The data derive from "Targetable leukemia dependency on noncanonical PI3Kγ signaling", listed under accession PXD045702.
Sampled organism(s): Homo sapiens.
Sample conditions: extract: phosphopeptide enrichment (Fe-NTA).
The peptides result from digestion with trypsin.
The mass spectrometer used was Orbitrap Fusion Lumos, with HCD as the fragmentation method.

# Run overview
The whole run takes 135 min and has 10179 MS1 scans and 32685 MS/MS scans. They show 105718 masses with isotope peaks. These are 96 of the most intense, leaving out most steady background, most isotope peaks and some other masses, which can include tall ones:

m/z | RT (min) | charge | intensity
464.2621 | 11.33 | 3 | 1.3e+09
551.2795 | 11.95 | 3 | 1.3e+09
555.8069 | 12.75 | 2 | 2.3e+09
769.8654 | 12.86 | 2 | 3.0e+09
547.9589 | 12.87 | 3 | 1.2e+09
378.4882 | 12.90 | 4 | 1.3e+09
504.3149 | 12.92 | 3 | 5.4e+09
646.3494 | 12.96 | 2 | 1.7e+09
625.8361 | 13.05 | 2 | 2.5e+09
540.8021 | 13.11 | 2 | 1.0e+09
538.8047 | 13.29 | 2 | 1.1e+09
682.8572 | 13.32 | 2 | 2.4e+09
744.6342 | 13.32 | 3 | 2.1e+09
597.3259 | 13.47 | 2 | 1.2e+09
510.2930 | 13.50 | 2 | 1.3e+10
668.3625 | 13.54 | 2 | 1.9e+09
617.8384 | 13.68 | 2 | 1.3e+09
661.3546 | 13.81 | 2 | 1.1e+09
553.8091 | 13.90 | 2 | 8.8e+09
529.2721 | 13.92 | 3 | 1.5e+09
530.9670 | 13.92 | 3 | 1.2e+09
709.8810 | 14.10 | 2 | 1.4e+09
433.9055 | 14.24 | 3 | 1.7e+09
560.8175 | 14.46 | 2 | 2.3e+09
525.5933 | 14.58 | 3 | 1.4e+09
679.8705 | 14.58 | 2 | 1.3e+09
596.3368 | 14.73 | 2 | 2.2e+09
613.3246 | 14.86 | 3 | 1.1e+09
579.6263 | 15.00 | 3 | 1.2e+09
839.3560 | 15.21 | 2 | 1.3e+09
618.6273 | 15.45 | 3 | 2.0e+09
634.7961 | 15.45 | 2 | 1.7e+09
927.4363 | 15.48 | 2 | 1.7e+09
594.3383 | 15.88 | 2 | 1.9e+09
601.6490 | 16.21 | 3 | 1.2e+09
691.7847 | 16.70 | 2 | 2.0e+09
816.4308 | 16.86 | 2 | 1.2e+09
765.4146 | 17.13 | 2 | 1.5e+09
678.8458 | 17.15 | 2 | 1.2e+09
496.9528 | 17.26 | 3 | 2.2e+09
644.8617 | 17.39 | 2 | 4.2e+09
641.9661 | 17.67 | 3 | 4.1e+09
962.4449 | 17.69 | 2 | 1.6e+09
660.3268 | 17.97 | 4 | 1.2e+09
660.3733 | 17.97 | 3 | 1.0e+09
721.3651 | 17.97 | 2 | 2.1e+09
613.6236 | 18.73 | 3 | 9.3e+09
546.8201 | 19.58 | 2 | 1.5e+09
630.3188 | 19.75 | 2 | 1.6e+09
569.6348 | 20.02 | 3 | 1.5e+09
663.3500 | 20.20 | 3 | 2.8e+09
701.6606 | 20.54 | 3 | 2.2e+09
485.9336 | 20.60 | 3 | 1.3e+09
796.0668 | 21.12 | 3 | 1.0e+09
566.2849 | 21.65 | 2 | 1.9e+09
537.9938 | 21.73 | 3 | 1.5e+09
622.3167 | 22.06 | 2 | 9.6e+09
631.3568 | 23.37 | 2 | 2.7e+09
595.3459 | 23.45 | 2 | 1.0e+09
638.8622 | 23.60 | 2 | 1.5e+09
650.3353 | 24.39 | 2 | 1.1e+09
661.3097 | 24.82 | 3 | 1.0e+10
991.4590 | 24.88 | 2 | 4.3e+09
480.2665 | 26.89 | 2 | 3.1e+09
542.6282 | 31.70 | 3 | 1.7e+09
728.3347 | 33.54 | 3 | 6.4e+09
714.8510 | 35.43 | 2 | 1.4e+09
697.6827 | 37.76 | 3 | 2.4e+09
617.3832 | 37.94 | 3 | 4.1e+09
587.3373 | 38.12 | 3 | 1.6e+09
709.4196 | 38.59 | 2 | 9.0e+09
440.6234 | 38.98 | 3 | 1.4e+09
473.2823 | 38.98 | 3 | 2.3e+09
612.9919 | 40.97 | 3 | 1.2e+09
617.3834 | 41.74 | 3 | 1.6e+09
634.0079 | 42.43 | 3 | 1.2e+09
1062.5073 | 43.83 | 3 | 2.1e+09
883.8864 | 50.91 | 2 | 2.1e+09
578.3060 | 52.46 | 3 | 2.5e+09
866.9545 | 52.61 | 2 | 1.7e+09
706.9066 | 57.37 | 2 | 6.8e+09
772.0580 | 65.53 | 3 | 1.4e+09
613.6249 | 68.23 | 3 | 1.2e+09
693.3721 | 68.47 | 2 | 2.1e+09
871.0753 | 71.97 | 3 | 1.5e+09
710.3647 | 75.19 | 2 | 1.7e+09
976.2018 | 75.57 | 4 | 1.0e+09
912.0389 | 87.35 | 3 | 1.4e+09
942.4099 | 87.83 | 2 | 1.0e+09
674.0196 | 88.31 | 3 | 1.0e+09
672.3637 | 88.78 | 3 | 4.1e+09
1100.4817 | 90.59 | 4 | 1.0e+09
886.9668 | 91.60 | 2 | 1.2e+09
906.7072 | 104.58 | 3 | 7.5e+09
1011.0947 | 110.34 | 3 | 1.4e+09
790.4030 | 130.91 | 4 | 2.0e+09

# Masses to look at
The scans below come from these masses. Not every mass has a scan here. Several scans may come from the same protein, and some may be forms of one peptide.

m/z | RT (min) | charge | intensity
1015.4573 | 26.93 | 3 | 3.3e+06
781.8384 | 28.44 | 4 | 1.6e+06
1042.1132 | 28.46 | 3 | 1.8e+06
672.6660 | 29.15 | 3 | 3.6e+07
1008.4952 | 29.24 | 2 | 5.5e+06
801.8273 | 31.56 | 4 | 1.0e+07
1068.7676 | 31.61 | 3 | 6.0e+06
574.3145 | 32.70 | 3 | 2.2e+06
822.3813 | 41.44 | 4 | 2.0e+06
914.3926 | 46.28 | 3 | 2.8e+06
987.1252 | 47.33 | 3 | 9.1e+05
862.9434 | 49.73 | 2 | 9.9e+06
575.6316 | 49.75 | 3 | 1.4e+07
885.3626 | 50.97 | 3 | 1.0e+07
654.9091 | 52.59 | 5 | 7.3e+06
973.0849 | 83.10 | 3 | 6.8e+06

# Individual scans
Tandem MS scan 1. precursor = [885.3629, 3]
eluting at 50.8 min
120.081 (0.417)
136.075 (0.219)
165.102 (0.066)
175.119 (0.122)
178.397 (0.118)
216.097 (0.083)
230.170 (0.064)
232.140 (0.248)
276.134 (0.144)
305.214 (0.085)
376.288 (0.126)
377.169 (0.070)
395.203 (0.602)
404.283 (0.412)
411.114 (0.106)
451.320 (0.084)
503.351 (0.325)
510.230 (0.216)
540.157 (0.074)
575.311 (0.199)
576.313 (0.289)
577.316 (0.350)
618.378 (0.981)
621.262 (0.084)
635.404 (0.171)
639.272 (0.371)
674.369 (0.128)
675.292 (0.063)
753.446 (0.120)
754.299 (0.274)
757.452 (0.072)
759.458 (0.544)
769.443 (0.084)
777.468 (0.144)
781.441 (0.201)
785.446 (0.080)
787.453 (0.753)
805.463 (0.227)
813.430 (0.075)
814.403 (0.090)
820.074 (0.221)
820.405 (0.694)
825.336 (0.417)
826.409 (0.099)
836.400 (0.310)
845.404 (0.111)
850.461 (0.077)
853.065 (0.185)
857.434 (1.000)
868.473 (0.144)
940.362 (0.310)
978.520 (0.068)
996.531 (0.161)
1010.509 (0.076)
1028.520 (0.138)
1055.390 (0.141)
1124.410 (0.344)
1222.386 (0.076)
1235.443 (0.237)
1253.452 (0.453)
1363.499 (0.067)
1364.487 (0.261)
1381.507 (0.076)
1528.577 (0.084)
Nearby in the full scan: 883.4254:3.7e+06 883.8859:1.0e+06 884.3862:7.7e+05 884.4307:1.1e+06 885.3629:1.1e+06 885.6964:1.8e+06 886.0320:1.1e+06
Ions assigned: nothing assigned
Rank 1: no peptide assigned

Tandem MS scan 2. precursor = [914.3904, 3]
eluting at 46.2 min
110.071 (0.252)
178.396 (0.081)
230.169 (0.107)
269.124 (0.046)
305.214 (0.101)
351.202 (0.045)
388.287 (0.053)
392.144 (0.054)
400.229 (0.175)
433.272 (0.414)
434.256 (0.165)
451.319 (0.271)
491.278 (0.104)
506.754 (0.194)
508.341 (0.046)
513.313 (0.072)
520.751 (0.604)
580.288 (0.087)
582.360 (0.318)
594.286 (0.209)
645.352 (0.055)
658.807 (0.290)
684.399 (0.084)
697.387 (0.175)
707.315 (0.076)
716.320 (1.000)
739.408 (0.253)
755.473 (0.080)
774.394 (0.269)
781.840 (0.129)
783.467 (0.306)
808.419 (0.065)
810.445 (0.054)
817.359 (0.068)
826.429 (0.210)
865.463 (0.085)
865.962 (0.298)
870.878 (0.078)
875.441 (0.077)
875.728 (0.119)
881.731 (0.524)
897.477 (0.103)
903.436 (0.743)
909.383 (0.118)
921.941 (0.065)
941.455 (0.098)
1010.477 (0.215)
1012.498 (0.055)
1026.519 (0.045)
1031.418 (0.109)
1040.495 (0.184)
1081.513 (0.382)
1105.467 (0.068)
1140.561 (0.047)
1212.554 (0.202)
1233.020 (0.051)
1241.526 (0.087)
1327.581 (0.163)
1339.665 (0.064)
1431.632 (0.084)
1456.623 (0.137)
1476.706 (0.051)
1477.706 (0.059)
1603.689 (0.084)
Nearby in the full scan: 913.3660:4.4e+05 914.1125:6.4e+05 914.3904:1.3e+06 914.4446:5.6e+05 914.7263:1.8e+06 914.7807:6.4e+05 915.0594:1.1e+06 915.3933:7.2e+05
Ions assigned: y1 451.319; y2 582.360; y3 697.387; y4 826.429; y5 941.455; b1 434.256; b2 491.278; b4 645.352; b5 774.394; b6 903.436; b7 1040.495; b7^2 520.751; b8^2 594.286; b9^2 658.807; b10 1431.632; b10^2 716.320; b11^2 781.840; b12^2 817.359; y4-18 808.419; y6-98 1010.477; y7-98 1081.513; y8-98 1212.554; y9-98 1327.581; y10-98 1456.623; y11-98 1603.689; y12-98^2 870.878; y17-98^2 1105.467; b10-18^2 707.315; b14-98^2 909.383; b16-98^2 1031.418; a6 875.441; a7 1012.498; p-98^3 881.731; FED internal 392.144; imm. H 110.071; tag ion 305.214
Rank 1: (tmtpro)-EGPGEEHFEDMAS(ph)DEDMK(tmtpro) - almost certain, 99%
From: AT-rich interactive domain-containing protein 3A (ARID3A, Q99856)

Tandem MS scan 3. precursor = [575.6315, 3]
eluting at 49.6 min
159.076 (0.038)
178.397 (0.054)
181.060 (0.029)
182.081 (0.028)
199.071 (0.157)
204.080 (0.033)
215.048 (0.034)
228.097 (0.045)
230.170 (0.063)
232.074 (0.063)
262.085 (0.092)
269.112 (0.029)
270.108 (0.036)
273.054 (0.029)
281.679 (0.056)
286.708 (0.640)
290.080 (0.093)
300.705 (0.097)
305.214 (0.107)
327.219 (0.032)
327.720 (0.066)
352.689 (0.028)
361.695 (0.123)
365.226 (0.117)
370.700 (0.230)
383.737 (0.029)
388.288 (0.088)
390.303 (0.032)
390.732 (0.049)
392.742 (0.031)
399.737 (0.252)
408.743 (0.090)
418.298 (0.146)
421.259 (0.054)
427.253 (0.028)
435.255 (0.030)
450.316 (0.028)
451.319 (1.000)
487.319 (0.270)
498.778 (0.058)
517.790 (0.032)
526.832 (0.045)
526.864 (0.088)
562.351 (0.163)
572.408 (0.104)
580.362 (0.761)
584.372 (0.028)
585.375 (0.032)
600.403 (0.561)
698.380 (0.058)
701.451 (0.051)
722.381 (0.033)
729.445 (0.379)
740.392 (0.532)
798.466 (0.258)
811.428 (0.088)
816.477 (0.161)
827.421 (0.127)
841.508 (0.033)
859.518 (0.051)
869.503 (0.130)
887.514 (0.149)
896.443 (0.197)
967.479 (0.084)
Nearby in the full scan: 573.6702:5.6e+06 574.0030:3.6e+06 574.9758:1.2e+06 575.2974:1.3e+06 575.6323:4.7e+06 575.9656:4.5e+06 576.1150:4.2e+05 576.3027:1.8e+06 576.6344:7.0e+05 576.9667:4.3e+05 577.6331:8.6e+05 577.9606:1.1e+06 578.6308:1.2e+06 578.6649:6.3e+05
Ions assigned: y1 451.319; y2 580.362; y3 740.392; y3^2 370.700; y4 811.428; b1 418.298; b3 698.380; b4 827.421; y2-18 562.351; y2-18^2 281.679; y3-18 722.381; y3-18^2 361.695; b2-98 487.319; b3-98 600.403; b4-98 729.445; b5-98 816.477; b5-18 896.443; b6-98 887.514; b6-18 967.479; a1 390.303; SA internal 159.076; AC(cam)-28 internal 204.080; AC(cam) internal 232.074; C(cam)E-28 internal 262.085; C(cam)E internal 290.080; tag ion 305.214
Rank 1: (tmtpro)-IS(ph)IESAC(cam)EK(tmtpro) - almost certain, 99%
From: Mediator of RNA polymerase II transcription subunit 17 (MED17, Q9NVC6)

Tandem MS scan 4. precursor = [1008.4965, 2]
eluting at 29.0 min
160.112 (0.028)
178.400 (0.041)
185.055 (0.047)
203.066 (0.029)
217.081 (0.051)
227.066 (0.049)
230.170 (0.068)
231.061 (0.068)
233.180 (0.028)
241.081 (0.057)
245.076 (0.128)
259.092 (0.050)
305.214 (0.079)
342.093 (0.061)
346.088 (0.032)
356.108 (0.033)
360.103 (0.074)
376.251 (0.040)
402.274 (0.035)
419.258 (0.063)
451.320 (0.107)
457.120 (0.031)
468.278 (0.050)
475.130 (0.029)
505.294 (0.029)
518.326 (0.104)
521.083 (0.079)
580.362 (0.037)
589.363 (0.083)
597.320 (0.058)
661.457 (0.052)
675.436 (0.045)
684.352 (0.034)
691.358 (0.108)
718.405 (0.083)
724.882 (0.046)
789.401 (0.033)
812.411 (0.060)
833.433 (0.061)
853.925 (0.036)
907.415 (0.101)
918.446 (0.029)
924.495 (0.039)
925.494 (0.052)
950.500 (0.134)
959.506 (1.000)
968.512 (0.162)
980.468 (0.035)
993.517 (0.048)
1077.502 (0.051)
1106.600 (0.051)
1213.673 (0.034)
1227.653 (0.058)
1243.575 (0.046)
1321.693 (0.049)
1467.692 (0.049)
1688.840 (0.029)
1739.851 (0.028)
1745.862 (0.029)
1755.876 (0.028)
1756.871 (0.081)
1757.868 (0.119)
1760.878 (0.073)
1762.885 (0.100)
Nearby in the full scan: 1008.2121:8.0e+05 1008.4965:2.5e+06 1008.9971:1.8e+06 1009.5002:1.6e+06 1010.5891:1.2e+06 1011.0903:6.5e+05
Ions assigned: y1 451.320; y2 580.362; y5 924.495; b1 468.278; b2 597.320; b3 684.352; b4 812.411; b5 925.494; y6-98 993.517; y7-98 1106.600; y9-98 1321.693; b10-98 1467.692; p-98^2 959.506; tag ion 305.214
Rank 1: (tmtpro)-YESQLS(ph)TNEEK(tmtpro) - highly likely, 95%
From: Zinc transporter ZIP6 (SLC39A6, Q13433)

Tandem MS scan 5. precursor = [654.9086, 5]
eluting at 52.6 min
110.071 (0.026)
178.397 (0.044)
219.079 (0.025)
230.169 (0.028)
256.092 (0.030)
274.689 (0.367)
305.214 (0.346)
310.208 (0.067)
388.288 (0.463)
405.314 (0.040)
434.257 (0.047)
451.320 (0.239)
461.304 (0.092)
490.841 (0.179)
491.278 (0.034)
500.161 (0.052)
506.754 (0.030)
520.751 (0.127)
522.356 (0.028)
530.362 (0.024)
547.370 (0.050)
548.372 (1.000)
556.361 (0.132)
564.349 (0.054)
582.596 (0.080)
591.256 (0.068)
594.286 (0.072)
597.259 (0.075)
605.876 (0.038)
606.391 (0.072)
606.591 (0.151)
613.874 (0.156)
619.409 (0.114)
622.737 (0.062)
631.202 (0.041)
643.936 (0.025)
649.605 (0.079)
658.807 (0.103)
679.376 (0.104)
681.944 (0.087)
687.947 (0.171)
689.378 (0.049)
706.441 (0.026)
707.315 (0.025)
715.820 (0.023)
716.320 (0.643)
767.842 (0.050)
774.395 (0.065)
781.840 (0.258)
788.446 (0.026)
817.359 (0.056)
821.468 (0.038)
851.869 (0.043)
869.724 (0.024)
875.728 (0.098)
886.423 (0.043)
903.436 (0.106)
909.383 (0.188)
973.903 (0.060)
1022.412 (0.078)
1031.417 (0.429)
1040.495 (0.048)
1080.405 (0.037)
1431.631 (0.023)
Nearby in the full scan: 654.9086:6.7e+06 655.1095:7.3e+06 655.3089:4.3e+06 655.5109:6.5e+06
Against scan 2, the neutral mass is about 529.36 Da heavier. Shared peaks include that scan's b7^2, b8^2, b9^2, b10, b10^2, b11^2, b12^2 and y1.
Ions assigned: y1 451.320; y2 548.372; y2^2 274.689; y3^2 490.841; y4^2 556.361; y5^2 613.874; b1 434.257; b2 491.278; b5 774.395; b6 903.436; b7 1040.495; b7^2 520.751; b8^2 594.286; b9^2 658.807; b10 1431.631; b10^2 716.320; b11^2 781.840; b12^2 817.359; b16^2 1080.405; y2-18 530.362; b10-18^2 707.315; b13-98^2 851.869; b14-98^2 909.383; b15-98^2 973.903; b16-98^2 1031.417; MK(tmtpro) internal 564.349; DMK(tmtpro) internal 679.376; imm. H 110.071; tag ion 305.214
Rank 1: (tmtpro)-EGPGEEHFEDMAS(ph)DEDMK(tmtpro)PK(tmtpro) - almost certain, 99%
From: AT-rich interactive domain-containing protein 3A (ARID3A, Q99856)

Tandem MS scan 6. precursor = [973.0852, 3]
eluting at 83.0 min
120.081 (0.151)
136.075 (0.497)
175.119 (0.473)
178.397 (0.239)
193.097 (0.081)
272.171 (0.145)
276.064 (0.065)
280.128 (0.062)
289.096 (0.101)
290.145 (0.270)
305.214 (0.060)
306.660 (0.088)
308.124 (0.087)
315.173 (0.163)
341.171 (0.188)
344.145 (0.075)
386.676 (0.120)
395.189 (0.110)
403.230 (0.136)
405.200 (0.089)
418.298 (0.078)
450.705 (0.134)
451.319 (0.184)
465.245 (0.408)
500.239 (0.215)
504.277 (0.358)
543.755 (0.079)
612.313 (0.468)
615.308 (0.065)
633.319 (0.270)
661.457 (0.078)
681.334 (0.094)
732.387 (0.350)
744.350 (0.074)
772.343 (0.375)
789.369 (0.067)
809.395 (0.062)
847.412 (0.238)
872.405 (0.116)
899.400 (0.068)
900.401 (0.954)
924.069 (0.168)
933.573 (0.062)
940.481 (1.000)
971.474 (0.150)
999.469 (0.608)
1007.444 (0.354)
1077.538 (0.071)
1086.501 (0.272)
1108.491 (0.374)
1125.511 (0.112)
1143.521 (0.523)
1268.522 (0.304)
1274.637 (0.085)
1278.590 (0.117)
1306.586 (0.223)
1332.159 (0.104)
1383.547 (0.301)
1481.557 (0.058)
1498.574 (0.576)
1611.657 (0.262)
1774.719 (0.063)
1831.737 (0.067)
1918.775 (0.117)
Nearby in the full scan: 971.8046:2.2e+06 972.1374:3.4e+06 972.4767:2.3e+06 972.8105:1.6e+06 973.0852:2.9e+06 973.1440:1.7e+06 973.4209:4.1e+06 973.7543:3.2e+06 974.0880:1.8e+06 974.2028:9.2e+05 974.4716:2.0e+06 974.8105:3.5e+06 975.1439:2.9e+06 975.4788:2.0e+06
Ions assigned: y1 175.119; y2 290.145; y3 403.230; y4 504.277; y5 633.319; y6 732.387; y7 847.412; y8 1007.444; y9 1108.491; y10 1268.522; y11 1383.547; y12 1498.574; y13 1611.657; y14 1774.719; y15 1831.737; y16 1918.775; b1 465.245; b2 612.313; b3 772.343; b4 900.401; b5 999.469; b6 1086.501; b7 1143.521; b8 1306.586; y5-18 615.308; y12-17 1481.557; b7-18 1125.511; a3 744.350; a4 872.405; a5 971.474; a8 1278.590; DC(cam) internal 276.064; C(cam)Q internal 289.096; SGY internal 308.124; LDD internal 344.145; imm. F 120.081; imm. Y 136.075; tag ion 305.214
Rank 1: (tmtpro)-C(cam)FC(cam)QVSGYLDDC(cam)TC(cam)DVETIDR - almost certain, 99%
From: ERO1-like protein alpha (ERO1A, Q96HE7)

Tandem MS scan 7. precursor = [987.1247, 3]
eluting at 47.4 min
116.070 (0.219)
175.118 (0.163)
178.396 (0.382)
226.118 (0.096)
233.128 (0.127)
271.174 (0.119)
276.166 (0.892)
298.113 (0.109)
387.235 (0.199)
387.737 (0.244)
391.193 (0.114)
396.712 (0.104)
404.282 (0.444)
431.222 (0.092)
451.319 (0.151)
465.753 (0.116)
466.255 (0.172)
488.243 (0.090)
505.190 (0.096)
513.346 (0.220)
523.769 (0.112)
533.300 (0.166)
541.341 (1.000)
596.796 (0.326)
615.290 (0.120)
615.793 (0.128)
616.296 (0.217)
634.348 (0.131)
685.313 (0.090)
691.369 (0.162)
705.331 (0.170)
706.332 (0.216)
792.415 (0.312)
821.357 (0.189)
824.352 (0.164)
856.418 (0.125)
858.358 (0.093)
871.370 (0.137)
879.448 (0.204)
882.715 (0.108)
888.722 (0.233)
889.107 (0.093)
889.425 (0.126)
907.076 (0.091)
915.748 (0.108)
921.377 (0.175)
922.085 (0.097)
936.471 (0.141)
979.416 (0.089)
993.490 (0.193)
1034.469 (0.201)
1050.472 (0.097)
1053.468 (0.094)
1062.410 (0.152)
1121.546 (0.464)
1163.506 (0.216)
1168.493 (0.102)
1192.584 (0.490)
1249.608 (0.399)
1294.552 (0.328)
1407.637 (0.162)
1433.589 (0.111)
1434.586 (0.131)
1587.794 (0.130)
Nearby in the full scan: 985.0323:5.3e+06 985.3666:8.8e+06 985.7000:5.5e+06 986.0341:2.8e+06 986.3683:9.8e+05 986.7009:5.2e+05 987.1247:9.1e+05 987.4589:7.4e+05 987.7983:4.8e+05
Ions assigned: y1 116.070; b3 533.300; b4 634.348; b5 691.369; b6 792.415; b7 879.448; b8 936.471; b9 993.490; b10 1121.546; b11 1192.584; b12 1249.608; b16 1587.794; AGP internal 226.118
Rank 1: (tmtpro)-GGNTGTSGGQAGPAGLST(ph)PSTSTSNNSLP - less likely, 30%; or (tmtpro)-GGNTGTSGGQAGPAGLSTPS(ph)TSTSNNSLP - less likely, 15%; or (tmtpro)-GGNTGTSGGQAGPAGLSTPSTS(ph)TSNNSLP - less likely, 10%; or (tmtpro)-GGNTGTSGGQAGPAGLSTPSTSTS(ph)NNSLP - less likely, 10%
From: AT-rich interactive domain-containing protein 3A (ARID3A, Q99856), if the peptide is right

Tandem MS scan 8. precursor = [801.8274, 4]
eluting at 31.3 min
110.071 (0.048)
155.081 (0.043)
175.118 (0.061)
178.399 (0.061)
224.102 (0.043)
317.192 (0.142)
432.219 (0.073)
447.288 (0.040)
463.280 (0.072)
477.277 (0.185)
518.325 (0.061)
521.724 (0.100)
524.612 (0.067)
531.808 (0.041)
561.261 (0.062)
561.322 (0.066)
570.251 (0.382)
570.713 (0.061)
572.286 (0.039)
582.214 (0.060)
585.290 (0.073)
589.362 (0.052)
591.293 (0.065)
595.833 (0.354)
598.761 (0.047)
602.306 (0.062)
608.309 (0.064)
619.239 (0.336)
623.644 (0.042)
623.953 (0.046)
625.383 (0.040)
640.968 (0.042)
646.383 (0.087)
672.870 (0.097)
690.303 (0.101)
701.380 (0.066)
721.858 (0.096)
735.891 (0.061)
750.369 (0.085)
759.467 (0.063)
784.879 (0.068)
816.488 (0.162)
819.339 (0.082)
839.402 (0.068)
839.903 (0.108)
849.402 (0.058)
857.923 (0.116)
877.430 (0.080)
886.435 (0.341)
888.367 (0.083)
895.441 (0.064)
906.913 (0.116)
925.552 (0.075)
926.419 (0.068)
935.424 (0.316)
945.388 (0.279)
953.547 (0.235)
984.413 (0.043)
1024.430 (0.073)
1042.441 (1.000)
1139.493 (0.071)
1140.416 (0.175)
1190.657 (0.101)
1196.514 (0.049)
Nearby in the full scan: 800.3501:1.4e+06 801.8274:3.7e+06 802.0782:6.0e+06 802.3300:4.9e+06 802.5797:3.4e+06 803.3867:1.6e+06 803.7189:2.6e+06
Ions assigned: y1 175.118; y3 317.192; y4 432.219; y5 561.261; y6 690.303; y7 819.339; y10 1140.416; y10^2 570.713; y11^2 619.239; b2 447.288; b3 518.325; b4 589.362; b5 646.383; b6 759.467; b7 816.488; b8 953.547; b8^2 477.277; b10^2 561.322; b13^2 721.858; b14^2 750.369; b18^2 984.413; y8-98 888.367; y9-98 945.388; y10-98 1042.441; y10-98^2 521.724; y11-98 1139.493; y11-98^2 570.251; y12-98 1196.514; y12-98^2 598.761; b11-98 1190.657; b11-98^2 595.833; b13-98^2 672.870; b14-98^2 701.380; b15-98^2 784.879; b16-98^2 849.402; b17-98^2 906.913; b18-98^2 935.424; a8 925.552; PG internal 155.081; imm. H 110.071
Rank 1: (tmtpro)-AAAAGLGHPAS(ph)PGGS(ph)EDGPPGS(ph)EEEDAAR - almost certain, 99%
From: AT-rich interactive domain-containing protein 3A (ARID3A, Q99856)

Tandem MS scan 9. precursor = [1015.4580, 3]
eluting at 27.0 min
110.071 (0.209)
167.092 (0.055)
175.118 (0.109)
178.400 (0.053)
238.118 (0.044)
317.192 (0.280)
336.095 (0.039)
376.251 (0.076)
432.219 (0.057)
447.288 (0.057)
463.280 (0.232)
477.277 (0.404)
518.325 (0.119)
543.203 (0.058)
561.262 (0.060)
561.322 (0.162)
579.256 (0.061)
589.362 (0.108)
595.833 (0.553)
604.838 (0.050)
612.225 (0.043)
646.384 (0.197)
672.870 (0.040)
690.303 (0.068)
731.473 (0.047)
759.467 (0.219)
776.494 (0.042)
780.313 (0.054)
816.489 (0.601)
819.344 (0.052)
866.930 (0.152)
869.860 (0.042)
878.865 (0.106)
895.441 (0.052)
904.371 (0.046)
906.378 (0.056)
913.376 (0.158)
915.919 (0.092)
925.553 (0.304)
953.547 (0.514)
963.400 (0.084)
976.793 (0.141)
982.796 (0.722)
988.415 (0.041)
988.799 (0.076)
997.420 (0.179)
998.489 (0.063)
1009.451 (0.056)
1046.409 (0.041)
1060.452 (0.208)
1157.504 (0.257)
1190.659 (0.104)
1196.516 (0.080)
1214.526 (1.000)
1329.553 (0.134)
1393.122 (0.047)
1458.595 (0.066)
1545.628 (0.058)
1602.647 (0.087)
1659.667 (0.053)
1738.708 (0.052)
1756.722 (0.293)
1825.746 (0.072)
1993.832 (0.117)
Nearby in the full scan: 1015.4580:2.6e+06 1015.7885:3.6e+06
Against scan 8, the neutral mass is about 159.93 Da lighter. Shared peaks include scan 8's b8^2, b10^2, y1, y3, y4, y5, y6 and y7.
Ions assigned: y1 175.118; y3 317.192; y4 432.219; y5 561.262; y6 690.303; y7 819.344; y8 906.378; y9 963.400; y10 1060.452; y11 1157.504; y11^2 579.256; y12 1214.526; y13 1329.553; y14 1458.595; y15 1545.628; y16 1602.647; y17 1659.667; y18 1756.722; y18^2 878.865; y21^2 1046.409; b1 376.251; b2 447.288; b3 518.325; b4 589.362; b5 646.384; b6 759.467; b7 816.489; b8 953.547; b8^2 477.277; b10^2 561.322; b17^2 915.919; y12-18 1196.516; y18-18 1738.708; y18-18^2 869.860; y19-98 1825.746; y19-98^2 913.376; y21-98 1993.832; y21-98^2 997.420; b11-98 1190.659; b11-98^2 595.833; b13-98^2 672.870; b17-98^2 866.930; b18-98^2 895.441; a6 731.473; a8 925.553; p-98^3 982.796; p-18^3 1009.451; PAS(ph) internal 336.095; PGGSED internal 543.203; imm. H 110.071
Rank 1: (tmtpro)-AAAAGLGHPAS(ph)PGGSEDGPPGSEEEDAAR - almost certain, 99%
From: AT-rich interactive domain-containing protein 3A (ARID3A, Q99856)

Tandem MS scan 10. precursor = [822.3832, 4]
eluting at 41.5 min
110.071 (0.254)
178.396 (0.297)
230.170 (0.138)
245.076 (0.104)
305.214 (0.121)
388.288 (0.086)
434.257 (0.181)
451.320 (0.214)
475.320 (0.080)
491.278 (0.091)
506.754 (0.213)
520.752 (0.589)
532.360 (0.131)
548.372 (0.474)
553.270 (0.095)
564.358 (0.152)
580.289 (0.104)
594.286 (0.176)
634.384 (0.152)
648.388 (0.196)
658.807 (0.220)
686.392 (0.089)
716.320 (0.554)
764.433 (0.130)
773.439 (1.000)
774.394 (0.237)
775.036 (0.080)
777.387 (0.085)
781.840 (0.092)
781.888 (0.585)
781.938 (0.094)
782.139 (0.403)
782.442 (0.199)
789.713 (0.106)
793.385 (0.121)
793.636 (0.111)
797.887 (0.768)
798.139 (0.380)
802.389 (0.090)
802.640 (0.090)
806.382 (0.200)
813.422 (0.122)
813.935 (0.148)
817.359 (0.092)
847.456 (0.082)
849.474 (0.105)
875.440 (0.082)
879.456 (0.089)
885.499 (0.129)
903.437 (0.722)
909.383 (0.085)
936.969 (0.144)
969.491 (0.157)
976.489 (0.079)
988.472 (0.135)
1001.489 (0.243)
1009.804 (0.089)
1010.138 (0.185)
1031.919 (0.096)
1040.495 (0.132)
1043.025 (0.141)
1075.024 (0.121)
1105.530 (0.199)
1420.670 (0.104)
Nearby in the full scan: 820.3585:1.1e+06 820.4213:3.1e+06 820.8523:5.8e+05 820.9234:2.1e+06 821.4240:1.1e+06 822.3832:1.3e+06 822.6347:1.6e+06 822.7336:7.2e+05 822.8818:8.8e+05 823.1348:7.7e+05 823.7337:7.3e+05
Against scan 5, the neutral mass is about 16.00 Da heavier. The peaks in common include scan 5's b7^2, b8^2, b9^2, b10^2, b11^2, b12^2, y1 and y2. Moved by the same mass, divided by the ion's charge: scan 5's y4^2 to 564.358.
Ions assigned: y1 451.320; y2 548.372; y4^2 564.358; y6^2 686.392; b1 434.257; b2 491.278; b5 774.394; b6 903.437; b7 1040.495; b7^2 520.752; b8^2 594.286; b9^2 658.807; b10^2 716.320; b11^2 781.840; b12^2 817.359; y4-64^2 532.360; y9-98^2 813.935; y10-98^2 879.456; y11-98^2 936.969; y12-98^2 1001.489; y13-98^2 1075.024; b14-98^2 909.383; a6 875.440; p-98^4 797.887; p-64^4 806.382; ED internal 245.076; imm. H 110.071; tag ion 305.214; p-98^4 13C 798.139
Rank 1: (tmtpro)-EGPGEEHFEDMAS(ph)DEDM(ox)K(tmtpro)PK(tmtpro) - almost certain, 99%
From: AT-rich interactive domain-containing protein 3A (ARID3A, Q99856)

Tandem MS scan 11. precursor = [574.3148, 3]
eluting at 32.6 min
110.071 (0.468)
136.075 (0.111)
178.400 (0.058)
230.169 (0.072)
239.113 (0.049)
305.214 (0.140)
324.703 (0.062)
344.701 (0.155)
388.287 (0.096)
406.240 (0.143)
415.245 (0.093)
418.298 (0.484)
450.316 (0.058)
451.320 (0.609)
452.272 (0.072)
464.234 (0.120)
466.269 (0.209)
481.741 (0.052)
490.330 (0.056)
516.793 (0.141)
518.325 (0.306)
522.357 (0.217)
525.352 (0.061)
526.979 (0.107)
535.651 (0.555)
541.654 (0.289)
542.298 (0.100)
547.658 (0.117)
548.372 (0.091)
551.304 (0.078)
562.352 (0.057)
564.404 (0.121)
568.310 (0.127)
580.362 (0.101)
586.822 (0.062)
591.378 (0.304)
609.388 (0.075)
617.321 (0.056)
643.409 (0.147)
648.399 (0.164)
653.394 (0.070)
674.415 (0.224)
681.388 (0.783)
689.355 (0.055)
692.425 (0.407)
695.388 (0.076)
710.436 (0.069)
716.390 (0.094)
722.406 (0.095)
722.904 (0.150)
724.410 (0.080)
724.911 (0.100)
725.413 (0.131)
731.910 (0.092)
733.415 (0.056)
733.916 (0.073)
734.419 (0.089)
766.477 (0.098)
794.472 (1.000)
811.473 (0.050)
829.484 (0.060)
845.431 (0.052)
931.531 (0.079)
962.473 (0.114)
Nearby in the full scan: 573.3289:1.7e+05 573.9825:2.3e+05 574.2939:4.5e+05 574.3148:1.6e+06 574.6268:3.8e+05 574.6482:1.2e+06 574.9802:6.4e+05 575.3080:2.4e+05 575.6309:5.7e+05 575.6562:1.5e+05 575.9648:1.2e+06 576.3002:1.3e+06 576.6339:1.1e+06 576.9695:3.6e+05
Ions assigned: y1 451.320; y2 522.357; y3 689.355; y5^2 464.234; b3 518.325; b4 681.388; b5 794.472; b6 931.531; b6^2 466.269; b7^2 516.793; y3-98 591.378; y4-98 692.425; y5-98 829.484; y5-98^2 415.245; b8-98^2 551.304; b9-98^2 586.822; a3 490.330; a4 653.394; a5 766.477; p-98^3 541.654; p-18^3 568.310; HT internal 239.113; imm. H 110.071; imm. Y 136.075; tag ion 305.214
Rank 1: (tmtpro)-GGVYLHTS(ph)AK(tmtpro) - almost certain, 98%
From: TBC1 domain family member 17 (TBC1D17, Q9HA65)

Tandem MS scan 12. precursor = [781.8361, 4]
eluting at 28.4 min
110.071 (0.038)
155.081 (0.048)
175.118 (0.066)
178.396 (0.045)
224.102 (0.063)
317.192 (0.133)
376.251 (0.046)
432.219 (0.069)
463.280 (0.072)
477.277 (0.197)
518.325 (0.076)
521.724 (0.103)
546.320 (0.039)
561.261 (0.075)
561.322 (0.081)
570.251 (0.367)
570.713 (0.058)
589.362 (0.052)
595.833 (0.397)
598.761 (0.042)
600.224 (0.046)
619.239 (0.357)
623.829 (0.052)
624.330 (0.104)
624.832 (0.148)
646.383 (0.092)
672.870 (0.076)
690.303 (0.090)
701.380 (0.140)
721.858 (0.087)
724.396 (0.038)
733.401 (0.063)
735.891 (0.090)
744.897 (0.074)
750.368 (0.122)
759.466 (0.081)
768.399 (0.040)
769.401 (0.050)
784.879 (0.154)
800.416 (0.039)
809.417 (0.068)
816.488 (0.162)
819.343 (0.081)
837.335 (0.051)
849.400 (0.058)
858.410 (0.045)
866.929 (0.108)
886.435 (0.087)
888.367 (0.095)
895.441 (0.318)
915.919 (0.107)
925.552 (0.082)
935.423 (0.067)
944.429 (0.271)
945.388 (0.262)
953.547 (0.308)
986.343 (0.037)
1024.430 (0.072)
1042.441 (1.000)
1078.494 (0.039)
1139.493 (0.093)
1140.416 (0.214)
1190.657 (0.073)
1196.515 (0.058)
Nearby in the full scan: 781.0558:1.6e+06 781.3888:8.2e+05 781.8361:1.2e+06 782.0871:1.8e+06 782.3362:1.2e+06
Relative to scan 9, this peptide measures about 79.96 Da heavier. Recurring here: that scan's b10^2, b17^2, y1, y3, y4, y5, y6 and y7. Shifted by that mass, divided by the ion's charge: that scan's y8 to 986.343, y10 to 1140.416, y11^2 to 619.239.
Ions assigned: y1 175.118; y3 317.192; y4 432.219; y5 561.261; y6 690.303; y7 819.343; y8 986.343; y10 1140.416; y10^2 570.713; y11^2 619.239; b1 376.251; b3 518.325; b4 589.362; b5 646.383; b6 759.466; b7 816.488; b8 953.547; b8^2 477.277; b10^2 561.322; b13^2 721.858; b14^2 750.368; b16^2 858.410; b17^2 915.919; b18^2 944.429; y8-98 888.367; y9-98 945.388; y10-98 1042.441; y10-98^2 521.724; y11-98 1139.493; y11-98^2 570.251; y12-98 1196.515; y12-98^2 598.761; b11-98 1190.657; b11-98^2 595.833; b13-98^2 672.870; b14-98^2 701.380; b15-98^2 744.897; b15-18^2 784.879; b16-98^2 809.417; b16-18^2 849.400; b17-98^2 866.929; b18-98^2 895.441; b18-18^2 935.423; a8 925.552; PG internal 155.081; imm. H 110.071
Rank 1: (tmtpro)-AAAAGLGHPAS(ph)PGGSEDGPPGS(ph)EEEDAAR - almost certain, 99%
From: AT-rich interactive domain-containing protein 3A (ARID3A, Q99856)

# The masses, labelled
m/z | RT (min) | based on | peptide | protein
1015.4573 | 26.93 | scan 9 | (tmtpro)-AAAAGLGHPAS(ph)PGGSEDGPPGSEEEDAAR | ARID3A
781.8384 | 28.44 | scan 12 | (tmtpro)-AAAAGLGHPAS(ph)PGGSEDGPPGS(ph)EEEDAAR | ARID3A
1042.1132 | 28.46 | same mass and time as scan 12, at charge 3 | (tmtpro)-AAAAGLGHPAS(ph)PGGSEDGPPGS(ph)EEEDAAR | ARID3A
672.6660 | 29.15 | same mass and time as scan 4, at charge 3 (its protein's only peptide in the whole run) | (tmtpro)-YESQLS(ph)TNEEK(tmtpro) | SLC39A6 (rests on one peptide)
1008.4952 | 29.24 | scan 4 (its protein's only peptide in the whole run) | (tmtpro)-YESQLS(ph)TNEEK(tmtpro) | SLC39A6 (rests on one peptide)
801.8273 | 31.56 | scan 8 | (tmtpro)-AAAAGLGHPAS(ph)PGGS(ph)EDGPPGS(ph)EEEDAAR | ARID3A
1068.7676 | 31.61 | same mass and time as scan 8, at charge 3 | (tmtpro)-AAAAGLGHPAS(ph)PGGS(ph)EDGPPGS(ph)EEEDAAR | ARID3A
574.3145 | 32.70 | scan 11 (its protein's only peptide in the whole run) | (tmtpro)-GGVYLHTS(ph)AK(tmtpro) | TBC1D17 (rests on one peptide)
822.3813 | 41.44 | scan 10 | (tmtpro)-EGPGEEHFEDMAS(ph)DEDM(ox)K(tmtpro)PK(tmtpro) | ARID3A
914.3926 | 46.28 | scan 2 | (tmtpro)-EGPGEEHFEDMAS(ph)DEDMK(tmtpro) | ARID3A
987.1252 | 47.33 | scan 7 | (tmtpro)-GGNTGTSGGQAGPAGLST(ph)PSTSTSNNSLP (only a guess) | ARID3A, if the peptide is right
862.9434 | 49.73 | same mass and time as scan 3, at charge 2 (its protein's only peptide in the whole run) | (tmtpro)-IS(ph)IESAC(cam)EK(tmtpro) | MED17 (rests on one peptide)
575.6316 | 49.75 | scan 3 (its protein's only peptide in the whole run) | (tmtpro)-IS(ph)IESAC(cam)EK(tmtpro) | MED17 (rests on one peptide)
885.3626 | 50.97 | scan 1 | not assigned | -
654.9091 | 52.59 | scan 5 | (tmtpro)-EGPGEEHFEDMAS(ph)DEDMK(tmtpro)PK(tmtpro) | ARID3A
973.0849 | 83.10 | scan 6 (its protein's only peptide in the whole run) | (tmtpro)-C(cam)FC(cam)QVSGYLDDC(cam)TC(cam)DVETIDR | ERO1A (rests on one peptide)

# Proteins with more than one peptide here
- Scans 2, 5, 8, 9, 10 and 12: 3 peptides of AT-rich interactive domain-containing protein 3A (ARID3A, Q99856). These scans cover residues 67-95 and 107-126 of its 593 residues. Scan 7 may belong here too.